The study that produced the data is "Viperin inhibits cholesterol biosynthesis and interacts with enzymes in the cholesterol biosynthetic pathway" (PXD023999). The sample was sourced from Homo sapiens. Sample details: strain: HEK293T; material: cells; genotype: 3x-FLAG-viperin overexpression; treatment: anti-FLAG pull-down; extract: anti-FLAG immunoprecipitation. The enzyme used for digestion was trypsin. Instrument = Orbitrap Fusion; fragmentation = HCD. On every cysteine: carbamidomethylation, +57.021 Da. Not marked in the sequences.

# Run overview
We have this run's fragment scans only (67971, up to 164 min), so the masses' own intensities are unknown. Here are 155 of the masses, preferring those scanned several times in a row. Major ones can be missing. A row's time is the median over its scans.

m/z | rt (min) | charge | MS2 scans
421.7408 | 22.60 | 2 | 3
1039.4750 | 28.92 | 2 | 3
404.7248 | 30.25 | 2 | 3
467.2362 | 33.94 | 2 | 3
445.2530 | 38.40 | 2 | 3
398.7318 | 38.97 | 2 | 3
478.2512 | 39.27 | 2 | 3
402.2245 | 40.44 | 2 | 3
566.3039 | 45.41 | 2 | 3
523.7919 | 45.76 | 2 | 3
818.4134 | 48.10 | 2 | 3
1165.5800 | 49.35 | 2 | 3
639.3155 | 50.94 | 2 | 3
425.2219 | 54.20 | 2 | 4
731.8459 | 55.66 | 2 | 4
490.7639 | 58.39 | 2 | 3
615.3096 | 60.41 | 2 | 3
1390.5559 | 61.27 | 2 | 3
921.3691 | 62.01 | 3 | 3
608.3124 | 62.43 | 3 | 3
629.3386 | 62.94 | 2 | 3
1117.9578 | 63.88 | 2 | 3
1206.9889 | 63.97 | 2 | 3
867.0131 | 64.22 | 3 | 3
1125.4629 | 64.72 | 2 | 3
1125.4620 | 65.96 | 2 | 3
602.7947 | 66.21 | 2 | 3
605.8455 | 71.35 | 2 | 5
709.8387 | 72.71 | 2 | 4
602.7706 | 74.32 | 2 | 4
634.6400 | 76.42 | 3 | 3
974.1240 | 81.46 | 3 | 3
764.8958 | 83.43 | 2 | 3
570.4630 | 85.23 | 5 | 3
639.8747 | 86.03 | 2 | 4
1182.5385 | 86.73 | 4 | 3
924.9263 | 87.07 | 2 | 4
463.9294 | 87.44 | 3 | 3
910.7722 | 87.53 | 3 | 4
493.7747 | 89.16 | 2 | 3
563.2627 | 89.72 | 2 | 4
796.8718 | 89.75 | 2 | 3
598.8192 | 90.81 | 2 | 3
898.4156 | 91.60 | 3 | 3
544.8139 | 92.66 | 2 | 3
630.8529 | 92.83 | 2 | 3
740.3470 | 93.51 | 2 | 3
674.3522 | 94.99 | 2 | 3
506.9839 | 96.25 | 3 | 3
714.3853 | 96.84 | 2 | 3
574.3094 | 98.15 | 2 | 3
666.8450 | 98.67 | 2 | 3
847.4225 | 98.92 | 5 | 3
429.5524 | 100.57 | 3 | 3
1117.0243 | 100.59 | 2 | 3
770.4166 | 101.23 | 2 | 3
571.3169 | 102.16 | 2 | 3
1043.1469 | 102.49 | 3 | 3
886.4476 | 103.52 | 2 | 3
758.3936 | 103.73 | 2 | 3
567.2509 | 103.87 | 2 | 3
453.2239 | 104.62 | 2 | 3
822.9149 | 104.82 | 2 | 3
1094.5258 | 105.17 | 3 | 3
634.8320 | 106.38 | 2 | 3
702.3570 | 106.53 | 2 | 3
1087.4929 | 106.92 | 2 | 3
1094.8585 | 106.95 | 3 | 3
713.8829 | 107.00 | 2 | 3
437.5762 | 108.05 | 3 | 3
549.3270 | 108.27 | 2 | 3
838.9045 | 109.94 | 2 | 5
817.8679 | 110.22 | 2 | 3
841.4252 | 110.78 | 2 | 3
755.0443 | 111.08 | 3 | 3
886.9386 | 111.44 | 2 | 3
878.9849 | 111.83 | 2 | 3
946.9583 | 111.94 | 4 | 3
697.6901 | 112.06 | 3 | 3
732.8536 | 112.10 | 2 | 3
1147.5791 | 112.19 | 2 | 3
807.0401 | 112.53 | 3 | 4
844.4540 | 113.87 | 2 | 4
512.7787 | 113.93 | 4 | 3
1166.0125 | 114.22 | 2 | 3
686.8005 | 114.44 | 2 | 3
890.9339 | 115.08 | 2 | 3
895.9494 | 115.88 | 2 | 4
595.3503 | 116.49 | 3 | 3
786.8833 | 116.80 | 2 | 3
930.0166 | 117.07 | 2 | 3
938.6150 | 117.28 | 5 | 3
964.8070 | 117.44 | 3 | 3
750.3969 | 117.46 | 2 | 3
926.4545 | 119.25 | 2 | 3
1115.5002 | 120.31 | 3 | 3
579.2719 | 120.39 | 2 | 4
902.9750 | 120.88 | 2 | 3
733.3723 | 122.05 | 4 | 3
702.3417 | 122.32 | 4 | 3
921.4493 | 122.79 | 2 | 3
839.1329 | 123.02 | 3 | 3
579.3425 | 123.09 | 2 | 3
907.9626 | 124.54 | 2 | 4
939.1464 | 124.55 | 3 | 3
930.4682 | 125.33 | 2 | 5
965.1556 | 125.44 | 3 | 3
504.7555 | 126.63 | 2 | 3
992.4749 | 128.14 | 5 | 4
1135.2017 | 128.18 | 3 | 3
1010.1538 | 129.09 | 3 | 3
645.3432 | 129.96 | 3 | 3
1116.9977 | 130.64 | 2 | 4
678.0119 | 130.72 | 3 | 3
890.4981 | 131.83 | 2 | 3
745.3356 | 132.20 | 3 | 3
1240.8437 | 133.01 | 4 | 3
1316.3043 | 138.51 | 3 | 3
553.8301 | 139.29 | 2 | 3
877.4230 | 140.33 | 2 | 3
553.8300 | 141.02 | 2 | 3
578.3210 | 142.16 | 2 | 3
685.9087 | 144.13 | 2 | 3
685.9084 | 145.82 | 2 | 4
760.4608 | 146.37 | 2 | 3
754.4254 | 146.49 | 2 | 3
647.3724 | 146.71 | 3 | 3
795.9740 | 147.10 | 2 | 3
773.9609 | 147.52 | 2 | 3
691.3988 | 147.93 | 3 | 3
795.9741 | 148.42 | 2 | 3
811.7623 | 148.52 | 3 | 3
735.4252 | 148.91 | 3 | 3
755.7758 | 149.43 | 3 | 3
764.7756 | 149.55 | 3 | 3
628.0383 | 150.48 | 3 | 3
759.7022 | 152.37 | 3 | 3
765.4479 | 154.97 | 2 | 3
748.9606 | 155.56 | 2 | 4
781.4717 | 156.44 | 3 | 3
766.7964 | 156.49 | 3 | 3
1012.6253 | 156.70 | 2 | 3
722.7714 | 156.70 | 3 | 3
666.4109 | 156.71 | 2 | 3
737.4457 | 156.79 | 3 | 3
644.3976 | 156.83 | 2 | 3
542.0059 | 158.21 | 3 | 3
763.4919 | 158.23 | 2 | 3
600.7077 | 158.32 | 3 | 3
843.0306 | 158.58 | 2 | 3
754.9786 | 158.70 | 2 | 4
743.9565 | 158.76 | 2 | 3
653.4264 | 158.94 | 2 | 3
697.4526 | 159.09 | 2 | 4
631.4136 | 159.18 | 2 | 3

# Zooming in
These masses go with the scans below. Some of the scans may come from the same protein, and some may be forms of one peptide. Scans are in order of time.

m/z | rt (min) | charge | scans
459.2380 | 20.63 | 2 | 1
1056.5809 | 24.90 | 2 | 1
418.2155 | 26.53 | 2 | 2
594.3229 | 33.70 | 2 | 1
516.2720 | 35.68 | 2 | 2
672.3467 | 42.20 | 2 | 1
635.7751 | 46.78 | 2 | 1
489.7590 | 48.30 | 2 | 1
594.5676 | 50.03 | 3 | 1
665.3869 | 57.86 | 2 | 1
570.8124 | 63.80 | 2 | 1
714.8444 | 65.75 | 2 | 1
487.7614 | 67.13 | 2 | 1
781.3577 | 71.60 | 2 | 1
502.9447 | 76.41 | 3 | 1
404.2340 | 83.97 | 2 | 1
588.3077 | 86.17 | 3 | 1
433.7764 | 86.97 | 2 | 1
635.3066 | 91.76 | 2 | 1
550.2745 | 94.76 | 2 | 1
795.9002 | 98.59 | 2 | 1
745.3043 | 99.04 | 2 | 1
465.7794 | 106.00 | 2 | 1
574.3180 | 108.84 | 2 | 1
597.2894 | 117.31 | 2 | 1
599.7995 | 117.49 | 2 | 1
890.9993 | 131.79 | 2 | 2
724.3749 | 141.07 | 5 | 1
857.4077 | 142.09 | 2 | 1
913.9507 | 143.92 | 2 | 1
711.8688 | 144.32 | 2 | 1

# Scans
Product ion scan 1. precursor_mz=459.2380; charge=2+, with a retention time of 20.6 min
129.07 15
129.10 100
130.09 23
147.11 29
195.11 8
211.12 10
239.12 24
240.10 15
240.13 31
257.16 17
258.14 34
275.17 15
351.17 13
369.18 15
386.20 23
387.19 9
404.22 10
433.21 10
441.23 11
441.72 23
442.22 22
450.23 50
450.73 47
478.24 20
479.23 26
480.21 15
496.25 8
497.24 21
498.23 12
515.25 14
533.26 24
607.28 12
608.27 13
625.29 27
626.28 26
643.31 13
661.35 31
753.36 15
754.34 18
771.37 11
Assignment: QQKEEQK 99%
Protein: Arginine and glutamate-rich protein 1 (ARGLU1, Q9NWB6)
Explained peaks: {"147.11": "y1", "275.17": "y2", "404.22": "y3", "533.26": "y4", "661.35": "y5", "771.37": "b6", "129.10": "y1-H2O", "130.09": "y1-NH3", "257.16": "y2-H2O", "258.14": "y2-NH3", "386.20": "y3-H2O", "515.25": "y4-H2O", "239.12": "b2-H2O", "240.10": "b2-NH3", "496.25": "b4-H2O", "497.24": "b4-NH3", "625.29": "b5-H2O", "626.28": "b5-NH3", "753.36": "b6-H2O", "754.34": "b6-NH3", "450.23": "parent-H2O++", "450.73": "parent-NH3++"}

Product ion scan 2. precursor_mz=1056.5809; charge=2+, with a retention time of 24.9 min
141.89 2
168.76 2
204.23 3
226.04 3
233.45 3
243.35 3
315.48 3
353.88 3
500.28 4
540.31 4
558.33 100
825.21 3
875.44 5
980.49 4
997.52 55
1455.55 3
Assignment: unassigned

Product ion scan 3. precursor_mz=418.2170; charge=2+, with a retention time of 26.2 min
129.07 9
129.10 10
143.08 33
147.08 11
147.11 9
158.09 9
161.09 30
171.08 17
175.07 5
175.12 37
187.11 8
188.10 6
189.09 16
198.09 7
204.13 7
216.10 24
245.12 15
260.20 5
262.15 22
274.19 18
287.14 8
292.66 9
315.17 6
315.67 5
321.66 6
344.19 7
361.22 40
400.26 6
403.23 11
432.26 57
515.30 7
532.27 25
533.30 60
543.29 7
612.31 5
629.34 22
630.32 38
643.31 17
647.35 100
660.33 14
Assignment: STNTAVSR 99%
Protein: Arginine and glutamate-rich protein 1 (ARGLU1, Q9NWB6)
Explained peaks: {"175.12": "y1", "262.15": "y2", "361.22": "y3", "432.26": "y4", "533.30": "y5", "647.35": "y6", "189.09": "b2", "158.09": "y1-NH3", "245.12": "y2-NH3", "344.19": "y3-NH3", "515.30": "y5-H2O", "629.34": "y6-H2O", "630.32": "y6-NH3", "315.17": "y6-H2O++", "315.67": "y6-NH3++", "171.08": "b2-H2O", "643.31": "b7-H2O", "161.09": "a2", "187.11": "internal-VS", "188.10": "internal-TN-CO", "198.09": "internal-TN-H2O", "216.10": "internal-TN", "287.14": "internal-NTA"}

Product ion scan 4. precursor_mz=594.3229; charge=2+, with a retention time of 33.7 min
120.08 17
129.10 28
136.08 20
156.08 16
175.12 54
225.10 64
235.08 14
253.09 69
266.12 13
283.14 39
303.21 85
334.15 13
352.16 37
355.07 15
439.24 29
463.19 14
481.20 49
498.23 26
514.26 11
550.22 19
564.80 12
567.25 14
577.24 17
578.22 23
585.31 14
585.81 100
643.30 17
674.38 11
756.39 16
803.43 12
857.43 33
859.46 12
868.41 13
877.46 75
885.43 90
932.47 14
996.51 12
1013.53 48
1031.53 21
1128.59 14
Assignment: RVEEELEKR 99%
Protein: Arginine and glutamate-rich protein 1 (ARGLU1, Q9NWB6)
Explained peaks: {"175.12": "y1", "303.21": "y2", "674.38": "y5", "803.43": "y6", "932.47": "y7", "1031.53": "y8", "514.26": "b4", "643.30": "b5", "756.39": "b6", "885.43": "b7", "1013.53": "b8", "868.41": "b7-NH3", "996.51": "b8-NH3", "857.43": "a7", "585.81": "parent-NH3++"}

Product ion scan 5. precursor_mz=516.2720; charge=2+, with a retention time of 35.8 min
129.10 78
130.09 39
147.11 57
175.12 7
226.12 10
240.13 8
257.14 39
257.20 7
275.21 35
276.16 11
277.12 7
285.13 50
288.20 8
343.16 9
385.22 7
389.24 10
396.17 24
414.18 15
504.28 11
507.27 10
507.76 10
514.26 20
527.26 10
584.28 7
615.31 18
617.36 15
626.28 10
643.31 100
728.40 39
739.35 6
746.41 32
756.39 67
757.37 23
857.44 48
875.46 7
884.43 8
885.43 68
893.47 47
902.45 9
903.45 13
Against scan 4, the neutral mass is about 156.10 Da lighter. The peaks in common include scan 4's b4, b5, b6 and b7. Moved by the same mass: that scan's y2 to 147.11 (y1 here).
Assignment: RVEEELEK 90%
Protein: Arginine and glutamate-rich protein 1 (ARGLU1, Q9NWB6)
Explained peaks: {"147.11": "y1", "276.16": "y2", "389.24": "y3", "385.22": "b3", "514.26": "b4", "643.31": "b5", "756.39": "b6", "885.43": "b7", "129.10": "y1-H2O", "130.09": "y1-NH3", "626.28": "b5-NH3", "615.31": "a5", "728.40": "a6", "857.44": "a7", "507.27": "parent-H2O++", "507.76": "parent-NH3++"}
Probably co-isolated: HFELGGDKK [z=2] - y2 275.21, b2 285.13, b3 414.18, y5 504.28, b4 527.26, b5 584.28, y6 617.36, y7 746.41, y8 893.47

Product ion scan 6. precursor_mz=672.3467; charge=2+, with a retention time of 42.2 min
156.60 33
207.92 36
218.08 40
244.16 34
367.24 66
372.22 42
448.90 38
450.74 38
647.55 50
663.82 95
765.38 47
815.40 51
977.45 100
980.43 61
Assignment: IPRPSVSQGCSR 60% or something else 40%
Protein: CLIP-associating protein 2 (CLASP2, O75122), if the peptide is right
Explained peaks: {"977.45": "y9", "367.24": "b3", "663.82": "parent-NH3++"}

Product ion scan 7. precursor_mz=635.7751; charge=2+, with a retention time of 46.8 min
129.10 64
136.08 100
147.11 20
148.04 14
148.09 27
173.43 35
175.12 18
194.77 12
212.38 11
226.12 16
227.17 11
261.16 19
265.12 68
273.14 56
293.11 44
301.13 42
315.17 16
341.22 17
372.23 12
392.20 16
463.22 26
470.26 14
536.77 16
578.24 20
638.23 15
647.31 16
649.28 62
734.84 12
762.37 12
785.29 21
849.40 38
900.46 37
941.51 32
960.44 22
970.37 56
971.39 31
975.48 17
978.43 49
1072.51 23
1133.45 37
Assignment: YEESLADSDNK 99%
Protein: Nipped-B-like protein (NIPBL, Q6KC79)
Explained peaks: {"147.11": "y1", "261.16": "y2", "463.22": "y4", "578.24": "y5", "649.28": "y6", "762.37": "y7", "849.40": "y8", "978.43": "y9", "293.11": "b2", "129.10": "y1-H2O", "960.44": "y9-H2O", "265.12": "a2", "136.08": "Y immonium"}

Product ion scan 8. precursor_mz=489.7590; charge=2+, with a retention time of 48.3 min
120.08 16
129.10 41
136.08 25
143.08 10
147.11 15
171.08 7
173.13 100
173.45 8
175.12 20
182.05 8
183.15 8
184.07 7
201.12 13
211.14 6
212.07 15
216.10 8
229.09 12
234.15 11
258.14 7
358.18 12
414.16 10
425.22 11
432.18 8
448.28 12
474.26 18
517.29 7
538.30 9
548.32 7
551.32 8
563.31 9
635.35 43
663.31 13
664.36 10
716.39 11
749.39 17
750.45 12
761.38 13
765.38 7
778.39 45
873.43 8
Assignment: SINTDTLSK 99%
Protein: Protein NEDD1 (NEDD1, Q8NHV4)
Explained peaks: {"147.11": "y1", "234.15": "y2", "448.28": "y4", "563.31": "y5", "664.36": "y6", "778.39": "y7", "201.12": "b2", "129.10": "y1-H2O", "761.38": "y7-NH3", "173.13": "a2"}

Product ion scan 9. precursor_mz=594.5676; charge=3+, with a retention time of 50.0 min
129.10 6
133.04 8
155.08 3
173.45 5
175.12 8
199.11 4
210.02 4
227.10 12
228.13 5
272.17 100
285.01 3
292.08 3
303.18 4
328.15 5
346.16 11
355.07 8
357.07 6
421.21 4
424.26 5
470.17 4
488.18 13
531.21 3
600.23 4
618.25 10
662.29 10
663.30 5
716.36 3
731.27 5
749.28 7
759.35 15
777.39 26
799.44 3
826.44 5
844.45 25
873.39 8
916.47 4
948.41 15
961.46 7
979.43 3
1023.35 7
Assignment: KDDGDSMCGGPGMSDPR 99%
Protein: CLIP-associating protein 2 (CLASP2, O75122)
Explained peaks: {"175.12": "y1", "272.17": "y2", "662.29": "y6", "759.35": "y7", "873.39": "y9", "531.21": "b5", "618.25": "b6", "749.28": "b7", "1023.35": "b10", "227.10": "b2-NH3", "600.23": "b6-H2O", "731.27": "b7-H2O", "155.08": "internal-GP", "292.08": "internal-MC", "488.18": "internal-PGMSD", "133.04": "C(cam) immonium"}

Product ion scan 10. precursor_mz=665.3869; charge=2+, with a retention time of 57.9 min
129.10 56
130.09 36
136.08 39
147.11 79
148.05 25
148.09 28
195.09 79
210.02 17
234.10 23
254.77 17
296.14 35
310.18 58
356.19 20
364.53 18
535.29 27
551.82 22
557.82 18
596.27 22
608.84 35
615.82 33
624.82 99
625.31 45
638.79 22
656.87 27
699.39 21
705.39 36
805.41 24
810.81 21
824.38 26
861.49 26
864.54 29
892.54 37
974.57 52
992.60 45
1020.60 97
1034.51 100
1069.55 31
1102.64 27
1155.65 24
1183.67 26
Assignment: LNQIRPGLQYK 99%
Protein: Spermatid perinuclear RNA-binding protein (STRBP, Q96SI9)
Explained peaks: {"147.11": "y1", "310.18": "y2", "705.39": "y6", "861.49": "y7", "974.57": "y8", "1102.64": "y9", "551.82": "y9++", "608.84": "y10++", "356.19": "b3", "892.54": "b8", "1020.60": "b9", "1183.67": "b10", "129.10": "y1-H2O", "130.09": "y1-NH3", "864.54": "a8", "992.60": "a9", "656.87": "parent-NH3++", "136.08": "Y immonium"}

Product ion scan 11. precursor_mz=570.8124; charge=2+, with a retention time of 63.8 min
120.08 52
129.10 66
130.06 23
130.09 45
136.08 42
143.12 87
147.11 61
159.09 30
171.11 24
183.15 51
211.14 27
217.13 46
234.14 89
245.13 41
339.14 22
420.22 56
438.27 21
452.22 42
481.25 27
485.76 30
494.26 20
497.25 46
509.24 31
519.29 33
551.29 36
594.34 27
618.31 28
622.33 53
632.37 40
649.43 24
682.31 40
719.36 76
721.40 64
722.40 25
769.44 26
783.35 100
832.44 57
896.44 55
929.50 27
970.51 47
Assignment: GLSNHLVWSK 99%
Protein: Bifunctional phosphoribosylaminoimidazole carboxylase/phosphoribosylaminoimidazole succinocarboxamide synthetase (PAICS, P22234)
Explained peaks: {"147.11": "y1", "234.14": "y2", "420.22": "y3", "519.29": "y4", "632.37": "y5", "769.44": "y6", "970.51": "y8", "485.76": "y8++", "171.11": "b2", "509.24": "b5", "622.33": "b6", "721.40": "b7", "129.10": "y1-H2O", "130.09": "y1-NH3", "143.12": "a2", "481.25": "a5", "594.34": "a6", "339.14": "internal-SNH", "159.09": "W immonium"}

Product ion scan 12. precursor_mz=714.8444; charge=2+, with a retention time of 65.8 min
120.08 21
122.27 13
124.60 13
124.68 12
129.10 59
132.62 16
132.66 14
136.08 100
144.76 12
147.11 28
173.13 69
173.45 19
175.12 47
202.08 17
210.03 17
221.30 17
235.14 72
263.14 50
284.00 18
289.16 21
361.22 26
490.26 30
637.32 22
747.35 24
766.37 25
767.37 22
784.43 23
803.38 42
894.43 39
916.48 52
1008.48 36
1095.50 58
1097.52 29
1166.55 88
Assignment: VYASNQEFESVR 99%
Protein: Ubiquitin carboxyl-terminal hydrolase 47 (USP47, Q96K76)
Explained peaks: {"175.12": "y1", "361.22": "y3", "490.26": "y4", "637.32": "y5", "766.37": "y6", "894.43": "y7", "1008.48": "y8", "1095.50": "y9", "1166.55": "y10", "263.14": "b2", "235.14": "a2", "202.08": "internal-SN", "120.08": "F immonium", "136.08": "Y immonium"}

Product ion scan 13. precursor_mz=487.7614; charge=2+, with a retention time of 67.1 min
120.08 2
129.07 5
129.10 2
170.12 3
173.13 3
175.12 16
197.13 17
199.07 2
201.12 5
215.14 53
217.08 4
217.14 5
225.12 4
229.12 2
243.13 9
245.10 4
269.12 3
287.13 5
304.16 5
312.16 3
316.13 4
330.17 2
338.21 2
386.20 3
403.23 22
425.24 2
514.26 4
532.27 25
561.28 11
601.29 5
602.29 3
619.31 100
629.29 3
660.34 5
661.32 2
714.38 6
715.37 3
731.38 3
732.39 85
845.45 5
Assignment: none found

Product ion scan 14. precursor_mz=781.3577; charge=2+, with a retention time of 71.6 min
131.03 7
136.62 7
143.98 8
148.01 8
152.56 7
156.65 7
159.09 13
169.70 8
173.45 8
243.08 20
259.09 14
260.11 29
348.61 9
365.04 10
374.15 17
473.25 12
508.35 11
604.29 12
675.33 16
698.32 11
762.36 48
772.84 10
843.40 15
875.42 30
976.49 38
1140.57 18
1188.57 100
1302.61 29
Assignment: MQNPDTLSAMSNPR 99%
Protein: Ubiquilin-1 (UBQLN1, Q9UMX0) (or a close relative)
Explained peaks: {"473.25": "y4", "604.29": "y5", "675.33": "y6", "762.36": "y7", "976.49": "y9", "1188.57": "y11", "1302.61": "y12", "260.11": "b2", "374.15": "b3", "243.08": "b2-NH3", "772.84": "parent-NH3++"}

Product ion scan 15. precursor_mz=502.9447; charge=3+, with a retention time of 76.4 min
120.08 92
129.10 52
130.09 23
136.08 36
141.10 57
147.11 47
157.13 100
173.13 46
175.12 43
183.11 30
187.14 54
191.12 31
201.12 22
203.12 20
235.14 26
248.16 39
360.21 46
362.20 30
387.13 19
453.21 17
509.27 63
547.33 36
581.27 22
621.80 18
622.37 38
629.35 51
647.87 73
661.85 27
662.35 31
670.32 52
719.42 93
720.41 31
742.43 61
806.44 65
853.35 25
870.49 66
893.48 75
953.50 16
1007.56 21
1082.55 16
Assignment: AIDSIHQLGFIHR 99%
Protein: Serine/threonine-protein kinase 38 (STK38, Q15208)
Explained peaks: {"175.12": "y1", "629.35": "y5", "742.43": "y6", "870.49": "y7", "1007.56": "y8", "661.85": "y11++", "1082.55": "b10", "157.13": "a2", "453.21": "internal-DSIH", "120.08": "F immonium", "662.35": "y11++ isotope"}

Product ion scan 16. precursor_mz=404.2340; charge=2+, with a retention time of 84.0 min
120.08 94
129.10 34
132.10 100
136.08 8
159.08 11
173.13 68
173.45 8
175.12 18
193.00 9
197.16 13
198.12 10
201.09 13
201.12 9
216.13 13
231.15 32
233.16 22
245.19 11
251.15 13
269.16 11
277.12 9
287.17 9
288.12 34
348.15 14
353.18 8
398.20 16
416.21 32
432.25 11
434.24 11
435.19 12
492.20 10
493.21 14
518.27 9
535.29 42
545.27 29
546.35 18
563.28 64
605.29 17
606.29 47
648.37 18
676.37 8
Assignment: KSAEFLL 98%
Protein: Large ribosomal subunit protein uL22 (RPL17, P18621) (or a close relative)
Explained peaks: {"132.10": "y1", "245.19": "y2", "216.13": "b2", "287.17": "b3", "416.21": "b4", "563.28": "b5", "676.37": "b6", "198.12": "b2-H2O", "269.16": "b3-H2O", "398.20": "b4-H2O", "545.27": "b5-H2O", "535.29": "a5", "648.37": "a6", "159.08": "internal-SA", "201.09": "internal-AE", "277.12": "internal-EF", "288.12": "internal-SAE", "348.15": "internal-AEF", "435.19": "internal-SAEF", "120.08": "F immonium"}

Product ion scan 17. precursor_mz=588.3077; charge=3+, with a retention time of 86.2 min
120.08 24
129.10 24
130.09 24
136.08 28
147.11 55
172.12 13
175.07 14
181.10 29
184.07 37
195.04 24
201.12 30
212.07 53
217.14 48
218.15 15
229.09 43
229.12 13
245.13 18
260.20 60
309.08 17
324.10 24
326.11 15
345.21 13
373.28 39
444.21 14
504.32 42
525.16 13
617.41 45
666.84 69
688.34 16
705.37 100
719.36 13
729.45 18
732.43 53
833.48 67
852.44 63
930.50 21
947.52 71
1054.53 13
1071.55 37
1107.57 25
Assignment: MLSVPQCFVRPTEAK 85% or something else 15%
Protein: ATP-dependent RNA helicase DHX15 (DHX15, O43143)
Explained peaks: {"147.11": "y1", "218.15": "y2", "947.52": "y8", "1107.57": "y9", "666.84": "y11++", "245.13": "b2", "129.10": "y1-H2O", "130.09": "y1-NH3", "201.12": "y2-NH3", "930.50": "y8-NH3", "217.14": "a2", "120.08": "F immonium"}

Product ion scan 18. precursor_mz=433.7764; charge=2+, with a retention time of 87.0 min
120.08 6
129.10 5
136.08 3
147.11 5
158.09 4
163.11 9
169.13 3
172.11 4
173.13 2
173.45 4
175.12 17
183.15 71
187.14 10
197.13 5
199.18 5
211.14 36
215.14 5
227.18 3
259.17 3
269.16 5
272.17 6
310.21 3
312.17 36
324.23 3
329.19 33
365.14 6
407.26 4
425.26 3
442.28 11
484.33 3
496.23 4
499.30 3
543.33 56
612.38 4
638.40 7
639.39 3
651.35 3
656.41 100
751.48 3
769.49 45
Assignment: PLLTIPGR 98%
Protein: ATP-dependent RNA helicase DHX15 (DHX15, O43143) (or a close relative)
Explained peaks: {"175.12": "y1", "329.19": "y3", "442.28": "y4", "543.33": "y5", "272.17": "y5++", "656.41": "y6", "769.49": "y7", "211.14": "b2", "324.23": "b3", "158.09": "y1-NH3", "312.17": "y3-NH3", "638.40": "y6-H2O", "751.48": "y7-H2O", "407.26": "b4-H2O", "183.15": "a2", "187.14": "internal-LT-CO", "197.13": "internal-LT-H2O", "199.18": "internal-LL-CO", "215.14": "internal-LT", "227.18": "internal-LL"}

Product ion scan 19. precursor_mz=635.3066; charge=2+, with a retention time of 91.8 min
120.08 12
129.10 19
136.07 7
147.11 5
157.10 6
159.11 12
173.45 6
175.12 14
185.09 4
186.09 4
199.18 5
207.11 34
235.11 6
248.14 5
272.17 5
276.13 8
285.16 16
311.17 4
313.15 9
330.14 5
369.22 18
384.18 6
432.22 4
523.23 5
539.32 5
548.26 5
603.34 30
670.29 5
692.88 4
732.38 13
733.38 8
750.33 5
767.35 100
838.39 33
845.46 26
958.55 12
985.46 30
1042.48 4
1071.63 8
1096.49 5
Assignment: GVQFAPFSTCR 99%
Protein: Alkyldihydroxyacetonephosphate synthase, peroxisomal (AGPS, O00116)
Explained peaks: {"175.12": "y1", "523.23": "y4", "670.29": "y5", "767.35": "y6", "384.18": "y6++", "838.39": "y7", "985.46": "y8", "157.10": "b2", "285.16": "b3", "432.22": "b4", "750.33": "y6-NH3", "1096.49": "y9-NH3", "548.26": "y9-H2O++", "129.10": "a2", "248.14": "internal-QF-CO", "276.13": "internal-QF", "120.08": "F immonium"}
Probably co-isolated: SFGQTPSQLLIEPHPPR [z=3] - b2 235.11, y2 272.17, y3 369.22, y5 603.34, y6 732.38, y7 845.46, y8 958.55, y9 1071.63

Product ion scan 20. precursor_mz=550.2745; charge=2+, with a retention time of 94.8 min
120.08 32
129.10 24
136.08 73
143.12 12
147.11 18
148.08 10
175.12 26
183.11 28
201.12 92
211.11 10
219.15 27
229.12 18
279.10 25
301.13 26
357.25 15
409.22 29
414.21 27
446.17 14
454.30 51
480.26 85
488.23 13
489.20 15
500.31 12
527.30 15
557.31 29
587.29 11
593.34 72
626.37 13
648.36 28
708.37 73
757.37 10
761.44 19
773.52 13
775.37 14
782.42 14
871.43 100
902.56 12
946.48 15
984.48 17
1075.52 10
Assignment: EVYDIAFSR 99%
Protein: DDB1- and CUL4-associated factor 7 (DCAF7, P61962)
Explained peaks: {"175.12": "y1", "409.22": "y3", "480.26": "y4", "593.34": "y5", "708.37": "y6", "871.43": "y7", "229.12": "b2", "211.11": "b2-H2O", "489.20": "b4-H2O", "201.12": "a2", "279.10": "internal-YD", "120.08": "F immonium", "136.08": "Y immonium"}
Probably co-isolated: YHILVEGDGIPPPIK [z=3] - y1 147.11, b2 301.13, y3 357.25, b3 414.21, y4 454.30, b4 527.30, b5 626.37, b9 984.48

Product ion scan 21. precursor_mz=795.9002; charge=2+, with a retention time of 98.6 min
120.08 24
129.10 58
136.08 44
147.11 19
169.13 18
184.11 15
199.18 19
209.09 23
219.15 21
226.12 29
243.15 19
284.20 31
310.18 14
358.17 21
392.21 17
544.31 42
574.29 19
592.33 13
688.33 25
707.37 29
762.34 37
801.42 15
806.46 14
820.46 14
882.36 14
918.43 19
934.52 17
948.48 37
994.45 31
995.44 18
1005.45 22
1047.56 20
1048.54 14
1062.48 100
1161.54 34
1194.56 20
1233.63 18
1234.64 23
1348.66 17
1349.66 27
Assignment: NKDWVFINYTYK 99%
Protein: Serine/threonine-protein kinase 38 (STK38, Q15208)
Explained peaks: {"147.11": "y1", "310.18": "y2", "574.29": "y4", "688.33": "y5", "801.42": "y6", "948.48": "y7", "1047.56": "y8", "1233.63": "y9", "1348.66": "y10", "243.15": "b2", "358.17": "b3", "129.10": "y1-H2O", "226.12": "b2-NH3", "120.08": "F immonium", "136.08": "Y immonium", "1234.64": "y9 isotope", "1349.66": "y10 isotope"}

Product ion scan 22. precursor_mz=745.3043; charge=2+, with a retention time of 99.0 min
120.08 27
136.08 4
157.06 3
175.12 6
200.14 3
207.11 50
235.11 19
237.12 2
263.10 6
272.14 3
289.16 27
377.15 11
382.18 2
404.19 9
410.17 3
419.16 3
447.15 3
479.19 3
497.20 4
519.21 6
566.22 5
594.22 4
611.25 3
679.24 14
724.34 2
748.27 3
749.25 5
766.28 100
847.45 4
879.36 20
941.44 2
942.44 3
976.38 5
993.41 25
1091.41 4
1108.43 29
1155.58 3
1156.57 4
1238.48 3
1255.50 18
Assignment: SFFDNISCDDNR 99%
Protein: Protein LSM14 homolog A (LSM14A, Q8ND56)
Explained peaks: {"175.12": "y1", "289.16": "y2", "404.19": "y3", "519.21": "y4", "679.24": "y5", "766.28": "y6", "879.36": "y7", "993.41": "y8", "1108.43": "y9", "1255.50": "y10", "235.11": "b2", "382.18": "b3", "497.20": "b4", "611.25": "b5", "724.34": "b6", "272.14": "y2-NH3", "748.27": "y6-H2O", "749.25": "y6-NH3", "976.38": "y8-NH3", "1091.41": "y9-NH3", "1238.48": "y10-NH3", "479.19": "b4-H2O", "594.22": "b5-NH3", "207.11": "a2", "263.10": "internal-FD", "377.15": "internal-FDN", "410.17": "internal-FFD", "120.08": "F immonium"}

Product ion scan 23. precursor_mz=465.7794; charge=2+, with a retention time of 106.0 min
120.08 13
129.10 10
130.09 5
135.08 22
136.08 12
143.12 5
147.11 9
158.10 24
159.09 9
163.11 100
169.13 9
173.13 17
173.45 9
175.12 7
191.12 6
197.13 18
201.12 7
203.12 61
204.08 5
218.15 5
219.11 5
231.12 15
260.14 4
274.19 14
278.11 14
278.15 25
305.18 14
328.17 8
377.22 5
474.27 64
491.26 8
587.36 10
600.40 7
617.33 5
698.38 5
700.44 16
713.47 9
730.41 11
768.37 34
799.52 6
Assignment: MVLLPVMK 99%
Protein: Spermatid perinuclear RNA-binding protein (STRBP, Q96SI9)
Explained peaks: {"147.11": "y1", "278.15": "y2", "377.22": "y3", "474.27": "y4", "587.36": "y5", "700.44": "y6", "231.12": "b2", "129.10": "y1-H2O", "130.09": "y1-NH3", "260.14": "y2-H2O", "203.12": "a2", "328.17": "internal-PVM"}

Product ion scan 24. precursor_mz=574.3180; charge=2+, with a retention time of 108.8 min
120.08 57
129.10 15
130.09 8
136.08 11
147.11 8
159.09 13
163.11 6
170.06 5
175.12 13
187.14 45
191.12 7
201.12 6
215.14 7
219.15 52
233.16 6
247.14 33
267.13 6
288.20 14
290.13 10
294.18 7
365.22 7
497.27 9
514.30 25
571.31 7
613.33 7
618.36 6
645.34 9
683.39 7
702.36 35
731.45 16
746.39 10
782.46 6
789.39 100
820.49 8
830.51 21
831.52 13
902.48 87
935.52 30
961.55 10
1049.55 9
Assignment: WMVIQTLTR 90%
Protein: Brefeldin A-inhibited guanine nucleotide-exchange protein 2 (ARFGEF2, Q9Y6D5) (or a close relative)
Explained peaks: {"175.12": "y1", "618.36": "y5", "731.45": "y6", "830.51": "y7", "961.55": "y8", "290.13": "a2", "159.09": "W immonium"}
Probably co-isolated: VFLSGMPELR [z=2] - b2 247.14, y2 288.20, y4 514.30, y5 645.34, y6 702.36, y7 789.39, y8 902.48, y9 1049.55

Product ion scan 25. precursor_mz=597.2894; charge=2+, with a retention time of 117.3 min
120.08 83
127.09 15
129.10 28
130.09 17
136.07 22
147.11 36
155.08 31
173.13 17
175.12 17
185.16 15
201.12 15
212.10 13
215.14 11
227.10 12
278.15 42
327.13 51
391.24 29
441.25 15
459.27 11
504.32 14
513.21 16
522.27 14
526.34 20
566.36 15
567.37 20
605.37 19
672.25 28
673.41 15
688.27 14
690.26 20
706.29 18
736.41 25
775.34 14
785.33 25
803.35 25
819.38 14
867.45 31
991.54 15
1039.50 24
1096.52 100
Assignment: PGGDMMTLLMK 99%
Protein: Serine/threonine-protein kinase 38 (STK38, Q15208) (or a close relative)
Explained peaks: {"147.11": "y1", "278.15": "y2", "391.24": "y3", "504.32": "y4", "605.37": "y5", "736.41": "y6", "867.45": "y7", "1039.50": "y9", "1096.52": "y10", "155.08": "b2", "212.10": "b3", "327.13": "b4", "690.26": "b7", "803.35": "b8", "129.10": "y1-H2O", "130.09": "y1-NH3", "672.25": "b7-H2O", "785.33": "b8-H2O", "127.09": "a2", "215.14": "internal-TL", "459.27": "internal-MTLL"}

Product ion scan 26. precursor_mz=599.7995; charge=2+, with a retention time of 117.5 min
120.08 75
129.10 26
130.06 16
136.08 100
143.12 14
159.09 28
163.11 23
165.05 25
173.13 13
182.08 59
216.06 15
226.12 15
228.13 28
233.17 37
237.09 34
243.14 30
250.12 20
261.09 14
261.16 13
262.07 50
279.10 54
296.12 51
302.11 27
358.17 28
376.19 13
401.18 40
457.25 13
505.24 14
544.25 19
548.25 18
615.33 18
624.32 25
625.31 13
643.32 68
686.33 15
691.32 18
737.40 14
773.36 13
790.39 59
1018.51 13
Against scan 21, this peptide measures about 392.20 Da lighter. Shared peaks include scan 21's b2 and b3. Shifted by that mass: scan 21's y5 to 296.12 (y2 here).
Assignment: NKDWVFINY 99%
Protein: Serine/threonine-protein kinase 38 (STK38, Q15208)
Explained peaks: {"182.08": "y1", "296.12": "y2", "243.14": "b2", "358.17": "b3", "544.25": "b4", "643.32": "b5", "790.39": "b6", "279.10": "y2-NH3", "226.12": "b2-NH3", "625.31": "b5-H2O", "773.36": "b6-NH3", "615.33": "a5", "228.13": "internal-IN", "233.17": "internal-FI-CO", "261.16": "internal-FI", "302.11": "internal-DW", "401.18": "internal-DWV", "548.25": "internal-DWVF", "120.08": "F immonium", "136.08": "Y immonium", "159.09": "W immonium"}

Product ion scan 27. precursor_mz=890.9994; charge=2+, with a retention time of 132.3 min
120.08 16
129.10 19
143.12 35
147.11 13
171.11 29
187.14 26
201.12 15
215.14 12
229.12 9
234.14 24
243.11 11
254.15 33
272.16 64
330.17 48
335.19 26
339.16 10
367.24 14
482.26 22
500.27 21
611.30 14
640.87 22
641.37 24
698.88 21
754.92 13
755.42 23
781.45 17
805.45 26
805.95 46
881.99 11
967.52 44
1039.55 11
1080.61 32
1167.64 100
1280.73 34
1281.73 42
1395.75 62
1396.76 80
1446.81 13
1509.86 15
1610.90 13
Assignment: KSLPVHNKTSGEVLGSK 60% or VSIRAVCVM[Oxidation]RFLVSK 10% or something else 30%
Protein: Spermatogenesis-associated protein 31D1 (SPATA31D1, Q6ZQQ2), if the peptide is right
Explained peaks under the best match: {"147.11": "y1", "234.14": "y2", "129.10": "y1-H2O", "881.99": "parent-H2O++"}

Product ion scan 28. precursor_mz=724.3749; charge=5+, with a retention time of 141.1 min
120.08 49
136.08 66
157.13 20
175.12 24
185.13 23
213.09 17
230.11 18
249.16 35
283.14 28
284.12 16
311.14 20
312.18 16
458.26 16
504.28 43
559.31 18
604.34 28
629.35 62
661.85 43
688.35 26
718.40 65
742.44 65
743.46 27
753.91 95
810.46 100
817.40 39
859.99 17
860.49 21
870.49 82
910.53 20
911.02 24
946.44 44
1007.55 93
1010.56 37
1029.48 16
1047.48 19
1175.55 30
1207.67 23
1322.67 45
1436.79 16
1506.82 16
Against scan 15, the neutral mass is about 2111.03 Da heavier. The peaks in common include that scan's y1, y5, y6, y7, y8 and y11++.
Assignment: KDTLTEEETQFYIAETVLAIDSIHQLGFIHR 99%
Protein: Serine/threonine-protein kinase 38 (STK38, Q15208)
Explained peaks: {"175.12": "y1", "629.35": "y5", "742.44": "y6", "870.49": "y7", "1007.55": "y8", "504.28": "y8++", "1207.67": "y10", "604.34": "y10++", "661.85": "y11++", "718.40": "y12++", "1506.82": "y13", "753.91": "y13++", "810.46": "y14++", "859.99": "y15++", "1010.56": "y18++", "458.26": "b4", "559.31": "b5", "688.35": "b6", "817.40": "b7", "946.44": "b8", "1047.48": "b9", "1175.55": "b10", "1029.48": "b9-H2O", "157.13": "internal-IA-CO", "185.13": "internal-IA", "230.11": "internal-TQ", "283.14": "internal-FY-CO", "311.14": "internal-FY", "120.08": "F immonium", "136.08": "Y immonium", "860.49": "y15++ isotope"}

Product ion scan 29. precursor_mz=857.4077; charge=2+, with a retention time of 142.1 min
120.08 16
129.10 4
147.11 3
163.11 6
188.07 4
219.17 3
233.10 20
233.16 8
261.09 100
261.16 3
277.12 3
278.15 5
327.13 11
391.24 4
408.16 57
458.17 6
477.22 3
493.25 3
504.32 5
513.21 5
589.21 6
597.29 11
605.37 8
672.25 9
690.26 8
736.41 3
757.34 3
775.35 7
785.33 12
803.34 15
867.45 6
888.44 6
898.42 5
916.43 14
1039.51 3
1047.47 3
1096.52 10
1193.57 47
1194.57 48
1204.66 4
Compared with scan 25, this peptide measures about 520.24 Da heavier. The peaks in common include that scan's y2, y3, y4, y5, y6, y7, y9 and y10.
Assignment: MEFLPGGDMMTLLMK 99%
Protein: Serine/threonine-protein kinase 38 (STK38, Q15208) (or a close relative)
Explained peaks: {"147.11": "y1", "278.15": "y2", "391.24": "y3", "504.32": "y4", "605.37": "y5", "736.41": "y6", "867.45": "y7", "1039.51": "y9", "1096.52": "y10", "1193.57": "y11", "597.29": "y11++", "261.09": "b2", "408.16": "b3", "129.10": "y1-H2O", "233.10": "a2", "233.16": "internal-FL-CO", "261.16": "internal-FL", "277.12": "internal-EF", "327.13": "internal-PGGD", "458.17": "internal-PGGDM", "477.22": "internal-MMTL", "589.21": "internal-PGGDMM", "120.08": "F immonium", "1194.57": "y11 isotope"}

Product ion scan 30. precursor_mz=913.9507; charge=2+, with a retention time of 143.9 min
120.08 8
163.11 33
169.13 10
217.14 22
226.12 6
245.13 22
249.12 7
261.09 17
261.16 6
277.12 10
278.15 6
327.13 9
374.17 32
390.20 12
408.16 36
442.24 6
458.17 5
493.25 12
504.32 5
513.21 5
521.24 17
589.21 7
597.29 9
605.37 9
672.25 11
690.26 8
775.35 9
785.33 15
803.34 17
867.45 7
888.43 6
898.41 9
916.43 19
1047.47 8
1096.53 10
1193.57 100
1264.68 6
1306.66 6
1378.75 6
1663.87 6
Against scan 29, this peptide measures about 113.09 Da heavier. Recurring here: scan 29's y2, y4, y5, y7, y10, y11 and y11++. Moved by the same mass: that scan's b2 to 374.17 (b3 here), b3 to 521.24 (b4 here).
Assignment: IMEFLPGGDMMTLLMK 99%
Protein: Serine/threonine-protein kinase 38 (STK38, Q15208) (or a close relative)
Explained peaks: {"278.15": "y2", "504.32": "y4", "605.37": "y5", "867.45": "y7", "1096.53": "y10", "1193.57": "y11", "597.29": "y11++", "1306.66": "y12", "245.13": "b2", "374.17": "b3", "521.24": "b4", "217.14": "a2", "493.25": "a4", "249.12": "internal-EF-CO", "261.09": "internal-ME", "261.16": "internal-FL", "277.12": "internal-EF", "327.13": "internal-PGGD", "390.20": "internal-EFL", "408.16": "internal-MEF", "458.17": "internal-PGGDM", "589.21": "internal-PGGDMM", "120.08": "F immonium"}

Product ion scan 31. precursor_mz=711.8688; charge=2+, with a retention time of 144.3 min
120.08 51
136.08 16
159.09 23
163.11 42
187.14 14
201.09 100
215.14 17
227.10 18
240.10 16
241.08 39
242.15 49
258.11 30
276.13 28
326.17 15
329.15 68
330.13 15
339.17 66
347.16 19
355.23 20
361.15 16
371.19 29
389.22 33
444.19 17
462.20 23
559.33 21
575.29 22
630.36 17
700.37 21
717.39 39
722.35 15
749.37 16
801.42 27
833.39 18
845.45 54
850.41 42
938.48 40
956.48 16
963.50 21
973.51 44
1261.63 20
Assignment: ITSCIFQLLQEA 99%
Protein: Bifunctional phosphoribosylaminoimidazole carboxylase/phosphoribosylaminoimidazole succinocarboxamide synthetase (PAICS, P22234)
Explained peaks: {"347.16": "y3", "215.14": "b2", "462.20": "b4", "575.29": "b5", "722.35": "b6", "850.41": "b7", "963.50": "b8", "201.09": "y2-H2O", "329.15": "y3-H2O", "330.13": "y3-NH3", "444.19": "b4-H2O", "833.39": "b7-NH3", "187.14": "a2", "355.23": "internal-QLL", "361.15": "internal-SCI", "371.19": "internal-LQE", "389.22": "internal-IFQ", "120.08": "F immonium"}

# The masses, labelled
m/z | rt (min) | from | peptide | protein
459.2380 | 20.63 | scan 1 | QQKEEQK | ARGLU1
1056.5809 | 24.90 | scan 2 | not assigned | -
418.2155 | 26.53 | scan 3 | STNTAVSR | ARGLU1
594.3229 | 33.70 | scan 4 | RVEEELEKR | ARGLU1
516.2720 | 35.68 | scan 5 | RVEEELEK | ARGLU1
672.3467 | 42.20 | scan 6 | IPRPSVSQGCSR (uncertain) | CLASP2, if the peptide is right
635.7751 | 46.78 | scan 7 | YEESLADSDNK | NIPBL
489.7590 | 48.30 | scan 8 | SINTDTLSK | NEDD1
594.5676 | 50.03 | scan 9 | KDDGDSMCGGPGMSDPR | CLASP2
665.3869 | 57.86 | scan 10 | LNQIRPGLQYK | STRBP
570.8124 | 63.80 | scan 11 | GLSNHLVWSK | PAICS
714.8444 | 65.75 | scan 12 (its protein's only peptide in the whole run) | VYASNQEFESVR | USP47 (rests on one peptide)
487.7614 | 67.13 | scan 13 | not assigned | -
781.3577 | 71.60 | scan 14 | MQNPDTLSAMSNPR | UBQLN1 (or a close relative)
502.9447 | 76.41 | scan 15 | AIDSIHQLGFIHR | STK38
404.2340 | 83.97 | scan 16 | KSAEFLL | RPL17 (or a close relative)
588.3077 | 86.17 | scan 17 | MLSVPQCFVRPTEAK | DHX15
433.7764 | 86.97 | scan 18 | PLLTIPGR | DHX15 (or a close relative)
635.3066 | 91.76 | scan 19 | GVQFAPFSTCR | AGPS
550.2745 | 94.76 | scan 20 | EVYDIAFSR | DCAF7
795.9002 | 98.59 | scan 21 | NKDWVFINYTYK | STK38
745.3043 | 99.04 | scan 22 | SFFDNISCDDNR | LSM14A
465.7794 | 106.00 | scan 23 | MVLLPVMK | STRBP
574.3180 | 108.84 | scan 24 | WMVIQTLTR | ARFGEF2 (or a close relative)
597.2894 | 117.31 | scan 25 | PGGDMMTLLMK | STK38 (or a close relative)
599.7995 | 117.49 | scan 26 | NKDWVFINY | STK38
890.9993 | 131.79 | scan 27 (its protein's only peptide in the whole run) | KSLPVHNKTSGEVLGSK (uncertain) | SPATA31D1, if the peptide is right (rests on one peptide)
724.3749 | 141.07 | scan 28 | KDTLTEEETQFYIAETVLAIDSIHQLGFIHR | STK38
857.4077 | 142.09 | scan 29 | MEFLPGGDMMTLLMK | STK38 (or a close relative)
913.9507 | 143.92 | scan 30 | IMEFLPGGDMMTLLMK | STK38 (or a close relative)
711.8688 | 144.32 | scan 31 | ITSCIFQLLQEA | PAICS

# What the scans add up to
- Scans 1, 3, 4 and 5: 4 peptides of Arginine and glutamate-rich protein 1 (ARGLU1, Q9NWB6). These scans cover residues 60-67, 141-149 and 247-253 of its 273 residues.
- Scans 10 and 23: 2 peptides of Spermatid perinuclear RNA-binding protein (STRBP, Q96SI9). These scans cover residues 395-405 and 653-660 of its 672 residues.
- Scans 11 and 31: 2 peptides of Bifunctional phosphoribosylaminoimidazole carboxylase/phosphoribosylaminoimidazole succinocarboxamide synthetase (PAICS, P22234). These scans cover residues 60-71 and 392-401 of its 425 residues.
- Scans 15, 21, 25, 26, 28, 29 and 30: 7 peptides of Serine/threonine-protein kinase 38 (STK38, Q15208). These scans cover residues 165-211 and 435-446 of its 465 residues. 3 of the peptides could also come from a close relative.
- Scans 17 and 18: 2 peptides of ATP-dependent RNA helicase DHX15 (DHX15, O43143). These scans cover residues 308-315 and 593-607 of its 795 residues. 1 of the peptides could also come from a close relative.